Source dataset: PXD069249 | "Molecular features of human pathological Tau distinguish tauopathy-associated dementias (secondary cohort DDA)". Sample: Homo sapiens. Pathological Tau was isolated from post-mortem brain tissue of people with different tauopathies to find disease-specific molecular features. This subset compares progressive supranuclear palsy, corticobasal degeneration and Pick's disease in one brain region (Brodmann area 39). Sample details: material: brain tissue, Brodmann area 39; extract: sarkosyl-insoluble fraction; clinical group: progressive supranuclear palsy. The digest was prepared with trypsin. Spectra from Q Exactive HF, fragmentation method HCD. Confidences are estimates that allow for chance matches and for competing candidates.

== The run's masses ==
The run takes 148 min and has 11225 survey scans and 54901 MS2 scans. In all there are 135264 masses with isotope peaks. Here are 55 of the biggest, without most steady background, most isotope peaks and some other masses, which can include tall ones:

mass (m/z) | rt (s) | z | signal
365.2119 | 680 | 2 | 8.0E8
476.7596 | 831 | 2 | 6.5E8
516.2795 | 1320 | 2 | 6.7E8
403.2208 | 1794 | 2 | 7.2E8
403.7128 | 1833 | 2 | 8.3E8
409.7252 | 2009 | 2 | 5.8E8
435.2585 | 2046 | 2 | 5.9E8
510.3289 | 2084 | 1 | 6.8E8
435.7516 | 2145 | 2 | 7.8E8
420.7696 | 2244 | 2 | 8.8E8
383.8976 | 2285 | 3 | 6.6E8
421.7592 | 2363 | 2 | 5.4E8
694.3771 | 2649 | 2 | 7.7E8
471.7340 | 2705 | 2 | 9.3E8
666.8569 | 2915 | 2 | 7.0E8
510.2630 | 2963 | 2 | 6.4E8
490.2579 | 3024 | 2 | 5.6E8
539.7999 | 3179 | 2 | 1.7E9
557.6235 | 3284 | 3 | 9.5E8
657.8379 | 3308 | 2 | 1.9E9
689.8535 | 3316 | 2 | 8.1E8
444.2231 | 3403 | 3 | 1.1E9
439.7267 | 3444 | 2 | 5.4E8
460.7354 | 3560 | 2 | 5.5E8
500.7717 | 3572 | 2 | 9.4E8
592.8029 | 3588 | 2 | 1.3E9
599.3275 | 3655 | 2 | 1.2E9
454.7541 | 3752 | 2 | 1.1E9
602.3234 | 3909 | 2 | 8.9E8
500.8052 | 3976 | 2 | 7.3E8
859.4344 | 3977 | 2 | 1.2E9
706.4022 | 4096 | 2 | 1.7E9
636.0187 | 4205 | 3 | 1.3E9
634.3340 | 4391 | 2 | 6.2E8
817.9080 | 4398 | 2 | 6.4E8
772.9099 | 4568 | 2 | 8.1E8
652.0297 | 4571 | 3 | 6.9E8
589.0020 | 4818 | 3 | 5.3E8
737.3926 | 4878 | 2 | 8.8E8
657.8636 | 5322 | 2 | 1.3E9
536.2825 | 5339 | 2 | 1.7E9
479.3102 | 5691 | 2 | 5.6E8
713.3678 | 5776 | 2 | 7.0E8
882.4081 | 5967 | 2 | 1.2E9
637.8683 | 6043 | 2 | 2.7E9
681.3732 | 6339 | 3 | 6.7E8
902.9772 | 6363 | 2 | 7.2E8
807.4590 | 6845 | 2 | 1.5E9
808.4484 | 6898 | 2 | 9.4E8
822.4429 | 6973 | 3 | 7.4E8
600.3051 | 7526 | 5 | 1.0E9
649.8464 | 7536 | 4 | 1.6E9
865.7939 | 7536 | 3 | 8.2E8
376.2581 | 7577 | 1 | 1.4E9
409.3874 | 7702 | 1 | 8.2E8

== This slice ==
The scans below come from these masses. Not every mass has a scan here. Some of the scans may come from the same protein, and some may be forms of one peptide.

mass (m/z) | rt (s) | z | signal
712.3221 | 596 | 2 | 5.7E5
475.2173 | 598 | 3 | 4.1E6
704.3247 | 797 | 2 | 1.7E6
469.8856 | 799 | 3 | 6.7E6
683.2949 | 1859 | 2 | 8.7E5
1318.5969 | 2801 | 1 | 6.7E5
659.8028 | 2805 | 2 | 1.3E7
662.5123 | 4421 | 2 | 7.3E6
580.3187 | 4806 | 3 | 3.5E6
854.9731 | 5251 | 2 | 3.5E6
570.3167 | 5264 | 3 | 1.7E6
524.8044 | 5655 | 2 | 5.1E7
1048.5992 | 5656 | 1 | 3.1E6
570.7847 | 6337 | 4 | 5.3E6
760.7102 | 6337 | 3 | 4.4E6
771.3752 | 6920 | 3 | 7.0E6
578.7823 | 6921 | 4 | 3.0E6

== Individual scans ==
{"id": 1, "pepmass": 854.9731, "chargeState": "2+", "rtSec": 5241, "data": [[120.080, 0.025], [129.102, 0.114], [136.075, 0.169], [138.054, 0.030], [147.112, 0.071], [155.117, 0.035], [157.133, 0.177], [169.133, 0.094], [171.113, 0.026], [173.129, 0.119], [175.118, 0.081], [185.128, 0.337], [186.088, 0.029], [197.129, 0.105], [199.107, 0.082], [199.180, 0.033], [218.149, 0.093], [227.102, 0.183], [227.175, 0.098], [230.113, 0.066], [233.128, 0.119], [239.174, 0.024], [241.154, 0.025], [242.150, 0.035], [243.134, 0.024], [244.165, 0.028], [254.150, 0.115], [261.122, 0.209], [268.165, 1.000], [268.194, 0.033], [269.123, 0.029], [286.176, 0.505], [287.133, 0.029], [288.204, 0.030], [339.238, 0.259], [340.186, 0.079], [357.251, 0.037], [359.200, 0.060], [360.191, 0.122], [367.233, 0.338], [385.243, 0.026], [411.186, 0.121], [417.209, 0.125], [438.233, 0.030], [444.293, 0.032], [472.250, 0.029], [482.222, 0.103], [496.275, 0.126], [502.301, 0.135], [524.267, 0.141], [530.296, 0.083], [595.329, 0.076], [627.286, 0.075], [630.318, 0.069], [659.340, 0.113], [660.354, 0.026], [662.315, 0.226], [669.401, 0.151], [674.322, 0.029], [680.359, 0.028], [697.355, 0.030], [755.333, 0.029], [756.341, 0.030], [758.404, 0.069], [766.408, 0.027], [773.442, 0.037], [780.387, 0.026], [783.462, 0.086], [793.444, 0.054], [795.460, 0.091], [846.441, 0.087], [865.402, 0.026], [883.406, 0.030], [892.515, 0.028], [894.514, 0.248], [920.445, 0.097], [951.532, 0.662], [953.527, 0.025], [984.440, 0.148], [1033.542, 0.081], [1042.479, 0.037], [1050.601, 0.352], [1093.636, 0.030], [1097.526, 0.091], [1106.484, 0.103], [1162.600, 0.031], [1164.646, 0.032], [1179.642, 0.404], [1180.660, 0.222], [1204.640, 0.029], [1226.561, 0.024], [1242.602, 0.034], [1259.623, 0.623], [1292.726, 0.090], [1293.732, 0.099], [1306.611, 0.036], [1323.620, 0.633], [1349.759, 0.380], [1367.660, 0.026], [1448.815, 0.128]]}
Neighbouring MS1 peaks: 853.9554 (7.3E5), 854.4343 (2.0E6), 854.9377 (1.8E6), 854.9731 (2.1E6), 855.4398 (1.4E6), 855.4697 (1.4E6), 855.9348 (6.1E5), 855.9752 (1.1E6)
Suggested sequence: YPVGIEVGPQPQGVLR (prob. 99%)
Matched peaks: 175.118 -> y1 | 288.204 -> y2 | 444.293 -> y4 | 669.401 -> y6 | 894.514 -> y8 | 951.532 -> y9 | 1050.601 -> y10 | 1179.642 -> y11 | 1292.726 -> y12 | 1349.759 -> y13 | 1448.815 -> y14 | 773.442 -> y15²⁺ | 261.122 -> b2 | 360.191 -> b3 | 417.209 -> b4 | 530.296 -> b5 | 659.340 -> b6 | 758.404 -> b7 | 233.128 -> a2 | 502.301 -> a5 | 254.150 -> int. PVG | 367.233 -> int. PVGI | 496.275 -> int. PVGIE | 136.075 -> Imm-Y | 1293.732 -> y12+i
Apparently also in the isolation window: ALTVPELTQQM[+15.9949]FDAK (2+), giving 147.112 -> y1 | 185.128 -> b2 | 218.149 -> y2 | 286.176 -> b3 | 385.243 -> b4 | 755.333 -> y6 | 953.527 -> b9 | 984.440 -> y8 | 1097.526 -> y9 | 1226.561 -> y10 | 1323.620 -> y11

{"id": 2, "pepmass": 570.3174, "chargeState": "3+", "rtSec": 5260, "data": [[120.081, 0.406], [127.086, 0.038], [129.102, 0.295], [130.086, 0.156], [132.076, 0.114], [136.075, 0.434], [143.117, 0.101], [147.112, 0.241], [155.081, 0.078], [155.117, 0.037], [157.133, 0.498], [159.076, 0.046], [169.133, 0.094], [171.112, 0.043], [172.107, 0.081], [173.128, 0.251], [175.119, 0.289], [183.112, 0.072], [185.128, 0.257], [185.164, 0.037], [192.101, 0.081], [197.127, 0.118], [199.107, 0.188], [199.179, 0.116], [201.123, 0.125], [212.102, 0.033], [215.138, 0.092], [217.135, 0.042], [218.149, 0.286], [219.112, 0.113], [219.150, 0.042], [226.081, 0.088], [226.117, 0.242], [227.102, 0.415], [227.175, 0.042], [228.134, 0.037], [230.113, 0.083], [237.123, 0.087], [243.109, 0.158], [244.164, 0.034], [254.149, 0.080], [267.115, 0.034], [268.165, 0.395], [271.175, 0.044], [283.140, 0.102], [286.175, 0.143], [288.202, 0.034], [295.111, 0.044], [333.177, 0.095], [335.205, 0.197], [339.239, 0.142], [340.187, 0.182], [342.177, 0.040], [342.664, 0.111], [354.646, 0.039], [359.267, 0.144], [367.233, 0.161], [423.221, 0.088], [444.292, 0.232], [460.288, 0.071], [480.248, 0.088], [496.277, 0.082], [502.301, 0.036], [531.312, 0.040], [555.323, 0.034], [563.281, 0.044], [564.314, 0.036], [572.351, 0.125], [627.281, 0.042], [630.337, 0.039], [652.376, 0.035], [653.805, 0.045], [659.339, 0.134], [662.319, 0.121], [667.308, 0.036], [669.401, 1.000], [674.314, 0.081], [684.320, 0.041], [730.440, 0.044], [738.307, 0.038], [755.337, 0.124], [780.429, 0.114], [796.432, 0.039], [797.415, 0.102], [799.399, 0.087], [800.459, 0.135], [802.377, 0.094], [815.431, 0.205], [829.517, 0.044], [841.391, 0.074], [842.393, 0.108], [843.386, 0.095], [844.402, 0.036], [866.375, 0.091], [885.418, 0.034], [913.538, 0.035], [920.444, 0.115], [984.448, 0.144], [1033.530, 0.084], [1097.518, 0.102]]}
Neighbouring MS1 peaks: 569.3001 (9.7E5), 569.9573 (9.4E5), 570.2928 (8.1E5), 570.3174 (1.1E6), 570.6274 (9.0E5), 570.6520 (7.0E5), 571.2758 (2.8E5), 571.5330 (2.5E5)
The same neutral mass as scan 1, at another charge and at about the same time. Recurring here: that scan's b6, y1, y2, y4 and y6.
Suggested sequence: YPVGIEVGPQPQGVLR (prob. 90%)
Matched peaks: 175.119 -> y1 | 288.202 -> y2 | 444.292 -> y4 | 572.351 -> y5 | 669.401 -> y6 | 335.205 -> y6²⁺ | 659.339 -> b6 | 815.431 -> b8 | 271.175 -> y2-NH3 | 555.323 -> y5-NH3 | 652.376 -> y6-NH3 | 780.429 -> y7-NH3 | 243.109 -> b2-H2O | 342.177 -> b3-H2O | 797.415 -> b8-H2O | 564.314 -> precursor-H2O³⁺ | 254.149 -> int. PVG | 283.140 -> int. GPQ | 367.233 -> int. PVGI | 496.277 -> int. PVGIE | 136.075 -> Imm-Y

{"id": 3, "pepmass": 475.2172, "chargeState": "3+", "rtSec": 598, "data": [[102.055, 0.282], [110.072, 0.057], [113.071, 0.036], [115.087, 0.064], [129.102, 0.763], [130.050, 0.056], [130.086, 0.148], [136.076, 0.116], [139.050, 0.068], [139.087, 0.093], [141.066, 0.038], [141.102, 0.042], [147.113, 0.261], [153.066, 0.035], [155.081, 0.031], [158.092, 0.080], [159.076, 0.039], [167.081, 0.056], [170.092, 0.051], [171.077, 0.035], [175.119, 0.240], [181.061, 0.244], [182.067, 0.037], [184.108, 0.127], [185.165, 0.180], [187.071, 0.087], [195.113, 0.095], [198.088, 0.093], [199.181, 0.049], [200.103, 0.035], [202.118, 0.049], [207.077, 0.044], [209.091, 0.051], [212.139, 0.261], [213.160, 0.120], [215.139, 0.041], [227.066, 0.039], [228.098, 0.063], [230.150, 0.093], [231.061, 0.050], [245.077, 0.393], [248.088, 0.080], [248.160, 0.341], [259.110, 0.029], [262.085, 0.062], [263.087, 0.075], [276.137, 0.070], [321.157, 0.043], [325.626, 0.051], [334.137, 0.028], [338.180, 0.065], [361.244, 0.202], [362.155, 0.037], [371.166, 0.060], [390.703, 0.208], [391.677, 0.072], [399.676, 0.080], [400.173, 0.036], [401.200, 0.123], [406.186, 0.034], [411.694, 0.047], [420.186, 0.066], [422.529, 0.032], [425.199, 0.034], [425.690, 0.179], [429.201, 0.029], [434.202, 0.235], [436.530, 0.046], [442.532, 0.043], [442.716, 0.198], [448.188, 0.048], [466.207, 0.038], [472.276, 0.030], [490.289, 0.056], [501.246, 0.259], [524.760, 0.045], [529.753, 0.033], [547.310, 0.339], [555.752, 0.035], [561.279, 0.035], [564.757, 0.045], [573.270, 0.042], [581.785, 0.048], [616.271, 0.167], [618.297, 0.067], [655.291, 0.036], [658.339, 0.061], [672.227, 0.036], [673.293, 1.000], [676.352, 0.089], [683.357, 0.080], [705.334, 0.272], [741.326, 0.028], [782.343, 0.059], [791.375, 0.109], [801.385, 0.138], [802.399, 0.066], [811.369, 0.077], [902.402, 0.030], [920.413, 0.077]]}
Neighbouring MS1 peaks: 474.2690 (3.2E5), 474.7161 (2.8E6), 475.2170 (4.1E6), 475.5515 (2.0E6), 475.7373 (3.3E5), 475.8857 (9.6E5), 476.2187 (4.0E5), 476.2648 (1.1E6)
Suggested sequence: NM[+15.9949]NKEDEGEITK (prob. 99%)
Matched peaks: 147.113 -> y1 | 248.160 -> y2 | 361.244 -> y3 | 490.289 -> y4 | 547.310 -> y5 | 676.352 -> y6 | 791.375 -> y7 | 920.413 -> y8 | 524.760 -> y9²⁺ | 581.785 -> y10²⁺ | 655.291 -> y11²⁺ | 262.085 -> b2 | 129.102 -> y1-H2O | 130.086 -> y1-NH3 | 230.150 -> y2-H2O | 472.276 -> y4-H2O | 658.339 -> y6-H2O | 902.402 -> y8-H2O | 573.270 -> y10-NH3²⁺ | 198.088 -> b2-CH4SO | 102.055 -> Imm-E
Apparently also in the isolation window: M[+15.9949]KGDYYR (2+), giving 175.119 -> y1 | 276.137 -> b2 | 338.180 -> y2 | 448.188 -> b4 | 501.246 -> y3 | 616.271 -> y4 | 673.293 -> y5 | 801.385 -> y6

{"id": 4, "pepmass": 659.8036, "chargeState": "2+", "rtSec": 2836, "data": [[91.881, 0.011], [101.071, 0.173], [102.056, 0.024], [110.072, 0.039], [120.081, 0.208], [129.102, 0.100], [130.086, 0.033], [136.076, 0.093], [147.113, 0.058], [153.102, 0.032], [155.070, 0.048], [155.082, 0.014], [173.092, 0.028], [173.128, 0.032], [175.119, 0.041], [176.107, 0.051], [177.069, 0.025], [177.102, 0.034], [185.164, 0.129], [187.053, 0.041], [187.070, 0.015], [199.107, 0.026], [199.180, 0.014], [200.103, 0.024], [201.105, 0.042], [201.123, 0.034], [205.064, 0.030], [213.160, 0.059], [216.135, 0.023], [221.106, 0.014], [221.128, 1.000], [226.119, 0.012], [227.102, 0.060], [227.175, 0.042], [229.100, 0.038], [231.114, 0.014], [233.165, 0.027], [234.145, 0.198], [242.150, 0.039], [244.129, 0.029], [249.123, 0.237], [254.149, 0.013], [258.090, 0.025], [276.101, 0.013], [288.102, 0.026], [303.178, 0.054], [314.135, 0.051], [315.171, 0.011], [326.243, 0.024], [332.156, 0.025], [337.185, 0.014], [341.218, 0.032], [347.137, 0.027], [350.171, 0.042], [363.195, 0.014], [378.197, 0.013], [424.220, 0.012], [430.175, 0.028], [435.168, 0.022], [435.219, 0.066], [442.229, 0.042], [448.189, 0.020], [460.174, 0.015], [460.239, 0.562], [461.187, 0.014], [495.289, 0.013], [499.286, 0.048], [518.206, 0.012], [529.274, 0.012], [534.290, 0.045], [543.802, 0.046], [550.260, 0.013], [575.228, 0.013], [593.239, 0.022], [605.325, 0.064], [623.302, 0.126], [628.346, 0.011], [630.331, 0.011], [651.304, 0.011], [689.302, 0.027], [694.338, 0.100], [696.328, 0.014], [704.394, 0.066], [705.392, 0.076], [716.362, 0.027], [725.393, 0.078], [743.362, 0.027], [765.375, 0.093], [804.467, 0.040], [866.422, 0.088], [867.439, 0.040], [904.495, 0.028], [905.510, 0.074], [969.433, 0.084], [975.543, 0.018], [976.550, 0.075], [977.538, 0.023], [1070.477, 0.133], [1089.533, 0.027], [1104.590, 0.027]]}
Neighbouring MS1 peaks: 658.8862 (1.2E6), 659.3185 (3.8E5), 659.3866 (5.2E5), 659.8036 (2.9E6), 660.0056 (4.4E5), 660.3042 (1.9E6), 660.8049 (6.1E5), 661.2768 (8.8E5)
Suggested sequence: TFTCTAAYPESK (prob. 99%)
Matched peaks: 147.113 -> y1 | 234.145 -> y2 | 460.239 -> y4 | 623.302 -> y5 | 694.338 -> y6 | 765.375 -> y7 | 866.422 -> y8 | 969.433 -> y9 | 1070.477 -> y10 | 249.123 -> b2 | 350.171 -> b3 | 129.102 -> y1-H2O | 130.086 -> y1-NH3 | 216.135 -> y2-H2O | 442.229 -> y4-H2O | 231.114 -> b2-H2O | 332.156 -> b3-H2O | 435.168 -> b4-H2O | 221.128 -> a2 | 155.082 -> int. TA-H2O | 173.092 -> int. TA | 177.069 -> int. TC-CO | 187.053 -> int. TC-H2O | 199.107 -> int. PE-CO | 205.064 -> int. TC | 226.119 -> int. TAA-H2O | 227.102 -> int. PE | 244.129 -> int. TAA | 258.090 -> int. CTA-H2O | 276.101 -> int. CTA | 314.135 -> int. PES | 347.137 -> int. CTAA | 102.056 -> Imm-E | 120.081 -> Imm-F | 136.076 -> Imm-Y
Apparently also in the isolation window: VLQATVVAVGSGSK (2+), giving 213.160 -> b2 | 341.218 -> b3 | 378.197 -> y4 | 435.219 -> y5 | 534.290 -> y6 | 605.325 -> y7 | 704.394 -> y8 | 975.543 -> y11

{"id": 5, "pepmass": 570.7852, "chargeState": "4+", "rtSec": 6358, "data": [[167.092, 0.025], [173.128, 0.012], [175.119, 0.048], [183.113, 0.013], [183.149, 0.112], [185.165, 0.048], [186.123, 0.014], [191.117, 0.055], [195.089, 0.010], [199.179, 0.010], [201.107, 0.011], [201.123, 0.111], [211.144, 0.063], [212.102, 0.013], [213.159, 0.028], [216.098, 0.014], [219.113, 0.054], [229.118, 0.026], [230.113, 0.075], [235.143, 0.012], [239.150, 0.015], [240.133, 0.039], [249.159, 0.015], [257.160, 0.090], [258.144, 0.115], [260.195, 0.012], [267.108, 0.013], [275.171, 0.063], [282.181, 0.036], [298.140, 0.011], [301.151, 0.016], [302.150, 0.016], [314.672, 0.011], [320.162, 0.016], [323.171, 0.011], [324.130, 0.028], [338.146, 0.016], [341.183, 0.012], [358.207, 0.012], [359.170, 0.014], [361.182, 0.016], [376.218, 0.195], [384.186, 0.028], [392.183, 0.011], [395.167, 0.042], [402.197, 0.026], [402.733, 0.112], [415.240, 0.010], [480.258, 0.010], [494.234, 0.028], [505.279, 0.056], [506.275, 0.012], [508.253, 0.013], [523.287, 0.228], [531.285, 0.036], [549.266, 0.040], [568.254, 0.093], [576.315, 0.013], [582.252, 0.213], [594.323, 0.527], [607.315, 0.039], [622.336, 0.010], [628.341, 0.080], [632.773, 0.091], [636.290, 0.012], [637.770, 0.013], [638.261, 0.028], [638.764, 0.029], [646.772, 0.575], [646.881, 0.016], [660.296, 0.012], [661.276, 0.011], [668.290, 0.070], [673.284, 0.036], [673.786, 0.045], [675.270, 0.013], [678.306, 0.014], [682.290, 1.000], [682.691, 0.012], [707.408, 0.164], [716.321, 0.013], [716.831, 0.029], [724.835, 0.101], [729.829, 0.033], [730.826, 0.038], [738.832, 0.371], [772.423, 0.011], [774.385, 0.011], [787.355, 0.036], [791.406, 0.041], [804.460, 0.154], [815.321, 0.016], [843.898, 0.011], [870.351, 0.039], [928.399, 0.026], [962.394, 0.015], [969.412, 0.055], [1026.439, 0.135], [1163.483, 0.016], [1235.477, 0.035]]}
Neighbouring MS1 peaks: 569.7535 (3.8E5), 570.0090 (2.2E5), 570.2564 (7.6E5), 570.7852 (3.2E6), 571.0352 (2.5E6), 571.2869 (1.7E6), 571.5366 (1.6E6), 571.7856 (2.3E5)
Suggested sequence: KGDTFSCMVGHEALPLAFTQK (prob. 99%)
Matched peaks: 275.171 -> y2 | 376.218 -> y3 | 523.287 -> y4 | 594.323 -> y5 | 707.408 -> y6 | 804.460 -> y7 | 402.733 -> y7²⁺ | 186.123 -> b2 | 301.151 -> b3 | 402.197 -> b4 | 549.266 -> b5 | 870.351 -> b8 | 969.412 -> b9 | 1026.439 -> b10 | 582.252 -> b11²⁺ | 646.772 -> b12²⁺ | 682.290 -> b13²⁺ | 738.832 -> b14²⁺ | 787.355 -> b15²⁺ | 843.898 -> b16²⁺ | 257.160 -> y2-H2O | 258.144 -> y2-NH3 | 358.207 -> y3-H2O | 505.279 -> y4-H2O | 576.315 -> y5-H2O | 384.186 -> b4-H2O | 637.770 -> b12-H2O²⁺ | 638.261 -> b12-NH3²⁺ | 673.284 -> b13-H2O²⁺ | 729.829 -> b14-H2O²⁺ | 167.092 -> int. GH-CO | 183.149 -> int. LP-CO | 191.117 -> int. AF-CO | 195.089 -> int. GH | 211.144 -> int. LP | 212.102 -> int. TQ-H2O | 219.113 -> int. AF | 230.113 -> int. TQ | 267.108 -> int. HE | 282.181 -> int. ALP | 302.150 -> int. AFT-H2O | 320.162 -> int. AFT | 324.130 -> int. GHE | 338.146 -> int. HEA | 395.167 -> int. GHEA | 638.764 -> b12-NH3²⁺+i | 673.786 -> b13-H2O²⁺+i

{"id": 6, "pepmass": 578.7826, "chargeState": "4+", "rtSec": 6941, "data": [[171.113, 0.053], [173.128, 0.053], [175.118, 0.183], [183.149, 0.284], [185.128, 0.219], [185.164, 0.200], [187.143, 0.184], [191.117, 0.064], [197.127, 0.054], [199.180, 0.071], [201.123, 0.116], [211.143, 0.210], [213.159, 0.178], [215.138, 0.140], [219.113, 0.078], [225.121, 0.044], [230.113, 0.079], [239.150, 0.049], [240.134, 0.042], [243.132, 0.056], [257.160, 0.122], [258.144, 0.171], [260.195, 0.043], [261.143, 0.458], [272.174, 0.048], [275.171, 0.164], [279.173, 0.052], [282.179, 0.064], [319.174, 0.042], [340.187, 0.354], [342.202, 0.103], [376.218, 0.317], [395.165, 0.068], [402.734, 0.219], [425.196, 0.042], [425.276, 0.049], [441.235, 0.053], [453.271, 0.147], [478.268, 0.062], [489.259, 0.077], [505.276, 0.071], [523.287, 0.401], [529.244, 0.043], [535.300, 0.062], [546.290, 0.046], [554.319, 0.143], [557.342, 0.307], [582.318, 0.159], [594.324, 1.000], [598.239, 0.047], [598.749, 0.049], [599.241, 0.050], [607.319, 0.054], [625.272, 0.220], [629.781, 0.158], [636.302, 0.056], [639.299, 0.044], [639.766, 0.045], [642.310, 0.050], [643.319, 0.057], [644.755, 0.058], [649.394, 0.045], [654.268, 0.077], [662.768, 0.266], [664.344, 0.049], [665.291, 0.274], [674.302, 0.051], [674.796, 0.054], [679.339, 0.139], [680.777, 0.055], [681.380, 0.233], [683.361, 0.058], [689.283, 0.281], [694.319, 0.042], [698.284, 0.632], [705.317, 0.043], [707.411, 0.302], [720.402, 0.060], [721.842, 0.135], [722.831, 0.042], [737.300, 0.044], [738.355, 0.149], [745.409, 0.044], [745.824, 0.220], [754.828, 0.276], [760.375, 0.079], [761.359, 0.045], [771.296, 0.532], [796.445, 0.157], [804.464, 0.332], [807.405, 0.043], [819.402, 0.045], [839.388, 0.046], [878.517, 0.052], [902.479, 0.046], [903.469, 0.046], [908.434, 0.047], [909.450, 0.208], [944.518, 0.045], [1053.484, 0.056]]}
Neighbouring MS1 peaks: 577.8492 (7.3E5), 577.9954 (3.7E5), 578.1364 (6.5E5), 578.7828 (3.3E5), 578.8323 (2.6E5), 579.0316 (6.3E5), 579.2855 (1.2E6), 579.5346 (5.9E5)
Relative to scan 5, the neutral mass is about 31.99 Da heavier. The peaks in common include scan 5's y2, y3, y4, y5, y6, y7 and y7²⁺. Shifted by that mass, divided by the ion's charge: that scan's b12²⁺ to 662.768, b13²⁺ to 698.284, b14²⁺ to 754.828.
Suggested sequence: KGDTFSC[+31.9898]MVGHEALPLAFTQK (prob. 85%)
Matched peaks: 275.171 -> y2 | 376.218 -> y3 | 523.287 -> y4 | 594.324 -> y5 | 707.411 -> y6 | 804.464 -> y7 | 402.734 -> y7²⁺ | 636.302 -> b6 | 771.296 -> b7 | 662.768 -> b12²⁺ | 698.284 -> b13²⁺ | 754.828 -> b14²⁺ | 257.160 -> y2-H2O | 258.144 -> y2-NH3 | 505.276 -> y4-H2O | 689.283 -> b13-H2O²⁺ | 745.824 -> b14-H2O²⁺ | 282.179 -> int. ALP | 395.165 -> int. GHEA | 425.196 -> int. MVGH

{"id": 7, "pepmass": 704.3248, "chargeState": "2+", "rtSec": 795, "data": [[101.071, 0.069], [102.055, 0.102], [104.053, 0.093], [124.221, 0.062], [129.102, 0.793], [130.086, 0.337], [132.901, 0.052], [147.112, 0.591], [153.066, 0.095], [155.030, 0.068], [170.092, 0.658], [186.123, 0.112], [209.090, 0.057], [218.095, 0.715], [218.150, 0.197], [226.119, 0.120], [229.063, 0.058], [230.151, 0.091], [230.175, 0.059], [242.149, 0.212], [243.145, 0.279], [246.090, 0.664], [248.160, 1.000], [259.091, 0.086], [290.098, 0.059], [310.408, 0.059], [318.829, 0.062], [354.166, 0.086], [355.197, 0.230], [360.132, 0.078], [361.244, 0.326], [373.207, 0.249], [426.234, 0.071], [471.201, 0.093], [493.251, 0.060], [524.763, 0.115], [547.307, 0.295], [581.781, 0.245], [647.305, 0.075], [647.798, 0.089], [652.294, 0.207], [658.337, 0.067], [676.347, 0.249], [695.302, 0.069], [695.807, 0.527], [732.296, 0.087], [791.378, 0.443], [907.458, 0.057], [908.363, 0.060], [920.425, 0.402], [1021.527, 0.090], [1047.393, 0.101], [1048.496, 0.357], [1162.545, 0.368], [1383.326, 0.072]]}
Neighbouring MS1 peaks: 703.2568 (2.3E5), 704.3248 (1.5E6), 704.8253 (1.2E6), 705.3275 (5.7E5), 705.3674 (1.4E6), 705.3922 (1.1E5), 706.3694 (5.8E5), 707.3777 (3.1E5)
Against scan 3, this peptide measures about 15.99 Da lighter. Recurring here: scan 3's y2, y3, y5, y6, y7, y8, y9²⁺ and y10²⁺. Shifted by that mass, divided by the ion's charge: that scan's b2 to 246.090, y11²⁺ to 647.305.
Suggested sequence: NMNKEDEGEITK (prob. 99%)
Matched peaks: 147.112 -> y1 | 248.160 -> y2 | 361.244 -> y3 | 547.307 -> y5 | 676.347 -> y6 | 791.378 -> y7 | 920.425 -> y8 | 524.763 -> y9²⁺ | 1162.545 -> y10 | 581.781 -> y10²⁺ | 647.305 -> y11²⁺ | 246.090 -> b2 | 360.132 -> b3 | 732.296 -> b6 | 1047.393 -> b9 | 129.102 -> y1-H2O | 130.086 -> y1-NH3 | 230.151 -> y2-H2O | 658.337 -> y6-H2O | 229.063 -> b2-NH3 | 471.201 -> b4-NH3 | 218.095 -> a2 | 695.807 -> precursor-NH3²⁺ | 243.145 -> int. NK | 102.055 -> Imm-E | 104.053 -> Imm-M

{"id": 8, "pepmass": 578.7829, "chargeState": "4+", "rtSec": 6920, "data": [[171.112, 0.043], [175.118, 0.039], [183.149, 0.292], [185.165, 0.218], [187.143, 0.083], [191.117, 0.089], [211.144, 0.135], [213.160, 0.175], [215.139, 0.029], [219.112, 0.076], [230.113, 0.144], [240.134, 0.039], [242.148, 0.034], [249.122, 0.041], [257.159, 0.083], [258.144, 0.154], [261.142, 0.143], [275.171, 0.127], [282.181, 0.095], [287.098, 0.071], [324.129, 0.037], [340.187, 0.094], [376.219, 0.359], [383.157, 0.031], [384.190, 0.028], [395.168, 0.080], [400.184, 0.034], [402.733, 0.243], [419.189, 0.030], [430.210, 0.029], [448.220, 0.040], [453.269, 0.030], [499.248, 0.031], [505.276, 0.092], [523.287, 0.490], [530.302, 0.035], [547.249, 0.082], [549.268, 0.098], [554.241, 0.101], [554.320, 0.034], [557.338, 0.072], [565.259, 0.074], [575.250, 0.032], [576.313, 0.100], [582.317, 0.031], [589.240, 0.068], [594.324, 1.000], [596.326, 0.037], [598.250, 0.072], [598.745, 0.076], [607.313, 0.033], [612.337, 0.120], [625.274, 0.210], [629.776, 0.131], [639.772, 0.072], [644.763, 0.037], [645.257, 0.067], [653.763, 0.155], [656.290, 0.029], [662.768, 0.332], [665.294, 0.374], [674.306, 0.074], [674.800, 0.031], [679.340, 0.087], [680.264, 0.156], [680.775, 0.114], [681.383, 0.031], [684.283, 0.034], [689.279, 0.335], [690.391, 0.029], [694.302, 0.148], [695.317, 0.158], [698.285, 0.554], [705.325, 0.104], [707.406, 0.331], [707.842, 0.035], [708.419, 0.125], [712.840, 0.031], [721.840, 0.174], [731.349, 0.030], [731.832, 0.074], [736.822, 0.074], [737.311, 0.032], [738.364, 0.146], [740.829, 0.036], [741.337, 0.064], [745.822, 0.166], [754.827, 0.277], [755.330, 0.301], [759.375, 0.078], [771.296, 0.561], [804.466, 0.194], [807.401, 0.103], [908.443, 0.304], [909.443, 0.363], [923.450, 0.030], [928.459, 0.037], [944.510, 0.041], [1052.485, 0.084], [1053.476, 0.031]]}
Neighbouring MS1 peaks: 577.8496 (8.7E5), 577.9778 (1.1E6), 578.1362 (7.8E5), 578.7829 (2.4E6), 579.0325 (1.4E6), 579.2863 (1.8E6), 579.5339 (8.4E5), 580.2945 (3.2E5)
The same precursor as scan 6 and at about the same time. Recurring here: scan 6's b14²⁺, y2, y3, y4, y5, y6, y7 and y7²⁺.
Suggested sequence: KGDTFSC[+31.9898]MVGHEALPLAFTQK (prob. 85%)
Matched peaks: 275.171 -> y2 | 376.219 -> y3 | 523.287 -> y4 | 594.324 -> y5 | 707.406 -> y6 | 804.466 -> y7 | 402.733 -> y7²⁺ | 549.268 -> b5 | 771.296 -> b7 | 598.250 -> b11²⁺ | 662.768 -> b12²⁺ | 698.285 -> b13²⁺ | 754.827 -> b14²⁺ | 257.159 -> y2-H2O | 258.144 -> y2-NH3 | 505.276 -> y4-H2O | 576.313 -> y5-H2O | 384.190 -> b4-H2O | 589.240 -> b11-H2O²⁺ | 653.763 -> b12-H2O²⁺ | 689.279 -> b13-H2O²⁺ | 745.822 -> b14-H2O²⁺ | 183.149 -> int. LP-CO | 191.117 -> int. AF-CO | 211.144 -> int. LP | 219.112 -> int. AF | 230.113 -> int. TQ | 249.122 -> int. TF | 282.181 -> int. ALP | 324.129 -> int. GHE | 395.168 -> int. GHEA | 448.220 -> int. AFTQ | 755.330 -> b14²⁺+i

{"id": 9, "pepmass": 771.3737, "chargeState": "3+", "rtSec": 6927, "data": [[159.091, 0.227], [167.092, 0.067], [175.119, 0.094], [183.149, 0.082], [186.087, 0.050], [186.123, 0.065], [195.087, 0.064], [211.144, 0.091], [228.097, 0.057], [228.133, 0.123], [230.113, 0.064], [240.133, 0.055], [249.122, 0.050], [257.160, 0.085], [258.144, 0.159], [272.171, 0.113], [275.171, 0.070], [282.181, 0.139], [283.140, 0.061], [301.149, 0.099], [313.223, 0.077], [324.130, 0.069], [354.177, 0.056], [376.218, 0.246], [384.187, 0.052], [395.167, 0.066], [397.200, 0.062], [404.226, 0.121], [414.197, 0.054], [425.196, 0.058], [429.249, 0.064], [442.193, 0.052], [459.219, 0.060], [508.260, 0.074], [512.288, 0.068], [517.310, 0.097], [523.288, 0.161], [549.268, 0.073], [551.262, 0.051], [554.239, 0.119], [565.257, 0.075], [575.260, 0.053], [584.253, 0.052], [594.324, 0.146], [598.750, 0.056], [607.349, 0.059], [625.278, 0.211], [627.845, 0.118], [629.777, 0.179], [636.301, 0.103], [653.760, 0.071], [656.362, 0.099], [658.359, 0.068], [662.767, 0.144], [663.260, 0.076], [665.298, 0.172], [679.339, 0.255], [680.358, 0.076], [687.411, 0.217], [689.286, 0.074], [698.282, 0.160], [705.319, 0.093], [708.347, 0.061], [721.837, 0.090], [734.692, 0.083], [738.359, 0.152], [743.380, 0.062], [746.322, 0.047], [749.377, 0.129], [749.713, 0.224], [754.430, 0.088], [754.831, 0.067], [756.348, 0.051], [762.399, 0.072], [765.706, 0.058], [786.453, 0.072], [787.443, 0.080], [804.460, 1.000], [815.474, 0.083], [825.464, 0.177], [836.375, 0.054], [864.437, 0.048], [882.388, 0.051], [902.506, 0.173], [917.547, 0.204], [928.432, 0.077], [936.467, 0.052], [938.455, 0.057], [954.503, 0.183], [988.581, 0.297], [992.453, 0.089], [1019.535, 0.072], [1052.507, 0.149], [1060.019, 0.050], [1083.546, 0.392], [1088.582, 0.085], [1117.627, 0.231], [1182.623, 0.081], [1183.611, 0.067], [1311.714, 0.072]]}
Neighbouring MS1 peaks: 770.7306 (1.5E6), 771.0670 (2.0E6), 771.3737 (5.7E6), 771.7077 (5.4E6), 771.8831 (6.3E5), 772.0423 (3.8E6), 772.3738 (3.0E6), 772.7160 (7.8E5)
Same neutral mass as scan 6, at another charge and at about the same time. The peaks in common include scan 6's b12²⁺, b13²⁺, b14²⁺, y2, y3, y4, y5 and y7.
Suggested sequence: KGDTFSC[+31.9898]MVGHEALPLAFTQK (prob. 85%)
Matched peaks: 275.171 -> y2 | 376.218 -> y3 | 523.288 -> y4 | 594.324 -> y5 | 804.460 -> y7 | 917.547 -> y8 | 988.581 -> y9 | 1117.627 -> y10 | 627.845 -> y11²⁺ | 1311.714 -> y12 | 656.362 -> y12²⁺ | 186.123 -> b2 | 301.149 -> b3 | 549.268 -> b5 | 636.301 -> b6 | 662.767 -> b12²⁺ | 698.282 -> b13²⁺ | 754.831 -> b14²⁺ | 257.160 -> y2-H2O | 258.144 -> y2-NH3 | 786.453 -> y7-H2O | 787.443 -> y7-NH3 | 762.399 -> y14-H2O²⁺ | 283.140 -> b3-H2O | 384.187 -> b4-H2O | 653.760 -> b12-H2O²⁺ | 689.286 -> b13-H2O²⁺ | 746.322 -> b14-NH3²⁺ | 765.706 -> precursor-NH3³⁺ | 282.181 -> int. ALP | 324.130 -> int. GHE | 395.167 -> int. GHEA | 425.196 -> int. MVGH | 429.249 -> int. PLAF | 658.359 -> int. PLAFTQ

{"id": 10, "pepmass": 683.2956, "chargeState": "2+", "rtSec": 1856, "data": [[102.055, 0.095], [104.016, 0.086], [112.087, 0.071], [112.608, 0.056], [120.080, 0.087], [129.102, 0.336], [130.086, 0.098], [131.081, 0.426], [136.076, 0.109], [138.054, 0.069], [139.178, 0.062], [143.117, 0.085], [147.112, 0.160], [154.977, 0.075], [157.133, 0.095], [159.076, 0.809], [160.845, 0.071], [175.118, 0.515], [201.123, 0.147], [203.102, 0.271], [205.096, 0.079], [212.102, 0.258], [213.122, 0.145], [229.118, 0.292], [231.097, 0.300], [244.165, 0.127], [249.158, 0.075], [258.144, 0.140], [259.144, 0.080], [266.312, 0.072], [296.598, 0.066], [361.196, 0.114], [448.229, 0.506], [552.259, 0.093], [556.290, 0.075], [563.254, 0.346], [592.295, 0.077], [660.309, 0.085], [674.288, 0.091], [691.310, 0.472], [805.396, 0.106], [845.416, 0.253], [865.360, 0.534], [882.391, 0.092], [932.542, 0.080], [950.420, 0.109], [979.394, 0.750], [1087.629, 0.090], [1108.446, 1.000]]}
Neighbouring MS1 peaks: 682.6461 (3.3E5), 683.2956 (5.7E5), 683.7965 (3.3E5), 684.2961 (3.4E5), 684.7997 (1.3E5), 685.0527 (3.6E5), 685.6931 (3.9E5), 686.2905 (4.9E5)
Suggested sequence: SAVENC[+71.0371]QDSWR (prob. 90%)
Matched peaks: 175.118 -> y1 | 361.196 -> y2 | 448.229 -> y3 | 563.254 -> y4 | 691.310 -> y5 | 865.360 -> y6 | 979.394 -> y7 | 1108.446 -> y8 | 159.076 -> b2 | 258.144 -> b3 | 131.081 -> a2 | 674.288 -> precursor-H2O²⁺ | 201.123 -> int. VE-CO | 229.118 -> int. VE | 102.055 -> Imm-E | 112.087 -> Imm-R-NH3

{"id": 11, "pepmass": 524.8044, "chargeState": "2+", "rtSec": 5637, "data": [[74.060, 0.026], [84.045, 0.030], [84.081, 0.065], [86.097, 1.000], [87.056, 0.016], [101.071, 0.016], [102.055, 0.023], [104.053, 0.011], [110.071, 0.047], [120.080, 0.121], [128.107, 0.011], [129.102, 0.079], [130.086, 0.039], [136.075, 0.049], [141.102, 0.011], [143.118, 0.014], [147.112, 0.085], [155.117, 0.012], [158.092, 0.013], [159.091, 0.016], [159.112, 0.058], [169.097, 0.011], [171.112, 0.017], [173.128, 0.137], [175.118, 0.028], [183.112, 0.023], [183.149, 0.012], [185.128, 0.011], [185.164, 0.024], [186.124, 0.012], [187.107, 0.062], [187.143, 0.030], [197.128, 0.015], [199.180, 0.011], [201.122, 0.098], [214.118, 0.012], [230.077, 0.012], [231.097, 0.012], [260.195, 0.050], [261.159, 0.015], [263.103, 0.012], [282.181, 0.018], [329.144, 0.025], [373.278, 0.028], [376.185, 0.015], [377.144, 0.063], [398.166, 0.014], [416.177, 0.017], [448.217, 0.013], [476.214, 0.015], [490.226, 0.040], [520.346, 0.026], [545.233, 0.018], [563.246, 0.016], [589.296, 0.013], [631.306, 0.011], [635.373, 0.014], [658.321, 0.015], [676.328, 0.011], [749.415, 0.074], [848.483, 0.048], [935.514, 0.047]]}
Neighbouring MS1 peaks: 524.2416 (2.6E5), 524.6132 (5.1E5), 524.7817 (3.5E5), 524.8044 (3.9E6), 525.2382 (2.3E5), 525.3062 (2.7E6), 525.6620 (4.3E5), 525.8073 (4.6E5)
Suggested sequence: ISVNDFIIK (prob. 99%)
Matched peaks: 147.112 -> y1 | 260.195 -> y2 | 373.278 -> y3 | 520.346 -> y4 | 635.373 -> y5 | 749.415 -> y6 | 848.483 -> y7 | 935.514 -> y8 | 201.122 -> b2 | 676.328 -> b6 | 129.102 -> y1-H2O | 130.086 -> y1-NH3 | 183.112 -> b2-H2O | 282.181 -> b3-H2O | 658.321 -> b6-H2O | 173.128 -> a2 | 159.112 -> int. SV-CO | 169.097 -> int. SV-H2O | 186.124 -> int. VN-CO | 187.107 -> int. SV | 214.118 -> int. VN | 230.077 -> int. ND | 261.159 -> int. FI | 263.103 -> int. DF | 329.144 -> int. VND | 376.185 -> int. DFI | 377.144 -> int. NDF | 416.177 -> int. SVND | 476.214 -> int. VNDF | 490.226 -> int. NDFI | 84.081 -> Imm-K-NH3 | 86.097 -> Imm-L/I | 87.056 -> Imm-N | 120.080 -> Imm-F

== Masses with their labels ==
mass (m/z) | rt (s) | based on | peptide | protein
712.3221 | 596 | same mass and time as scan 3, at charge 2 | NM[+15.9949]NKEDEGEITK | TNC
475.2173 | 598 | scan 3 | NM[+15.9949]NKEDEGEITK | TNC
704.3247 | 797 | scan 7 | NMNKEDEGEITK | TNC
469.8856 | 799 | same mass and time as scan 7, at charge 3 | NMNKEDEGEITK | TNC
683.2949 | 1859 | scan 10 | SAVENC[+71.0371]QDSWR | PGD
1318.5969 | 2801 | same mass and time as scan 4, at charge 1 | TFTCTAAYPESK | IGHA1
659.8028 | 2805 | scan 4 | TFTCTAAYPESK | IGHA1
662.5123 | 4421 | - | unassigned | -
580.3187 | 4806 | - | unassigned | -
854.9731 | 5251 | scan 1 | YPVGIEVGPQPQGVLR | ASPA
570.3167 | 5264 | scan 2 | YPVGIEVGPQPQGVLR | ASPA
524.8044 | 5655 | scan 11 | ISVNDFIIK | DLAT
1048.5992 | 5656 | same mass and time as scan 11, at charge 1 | ISVNDFIIK | DLAT
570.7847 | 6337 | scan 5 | KGDTFSCMVGHEALPLAFTQK | IGHA1
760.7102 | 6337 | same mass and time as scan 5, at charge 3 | KGDTFSCMVGHEALPLAFTQK | IGHA1
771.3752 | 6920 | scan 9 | KGDTFSC[+31.9898]MVGHEALPLAFTQK | IGHA1
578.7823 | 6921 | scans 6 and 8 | KGDTFSC[+31.9898]MVGHEALPLAFTQK | IGHA1

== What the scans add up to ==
- Scans 4, 5, 6, 8 and 9: 2 peptides of Immunoglobulin heavy constant alpha 1 (IGHA1, P01876). These scans cover residues 201-212 and 307-327 of its 398 residues.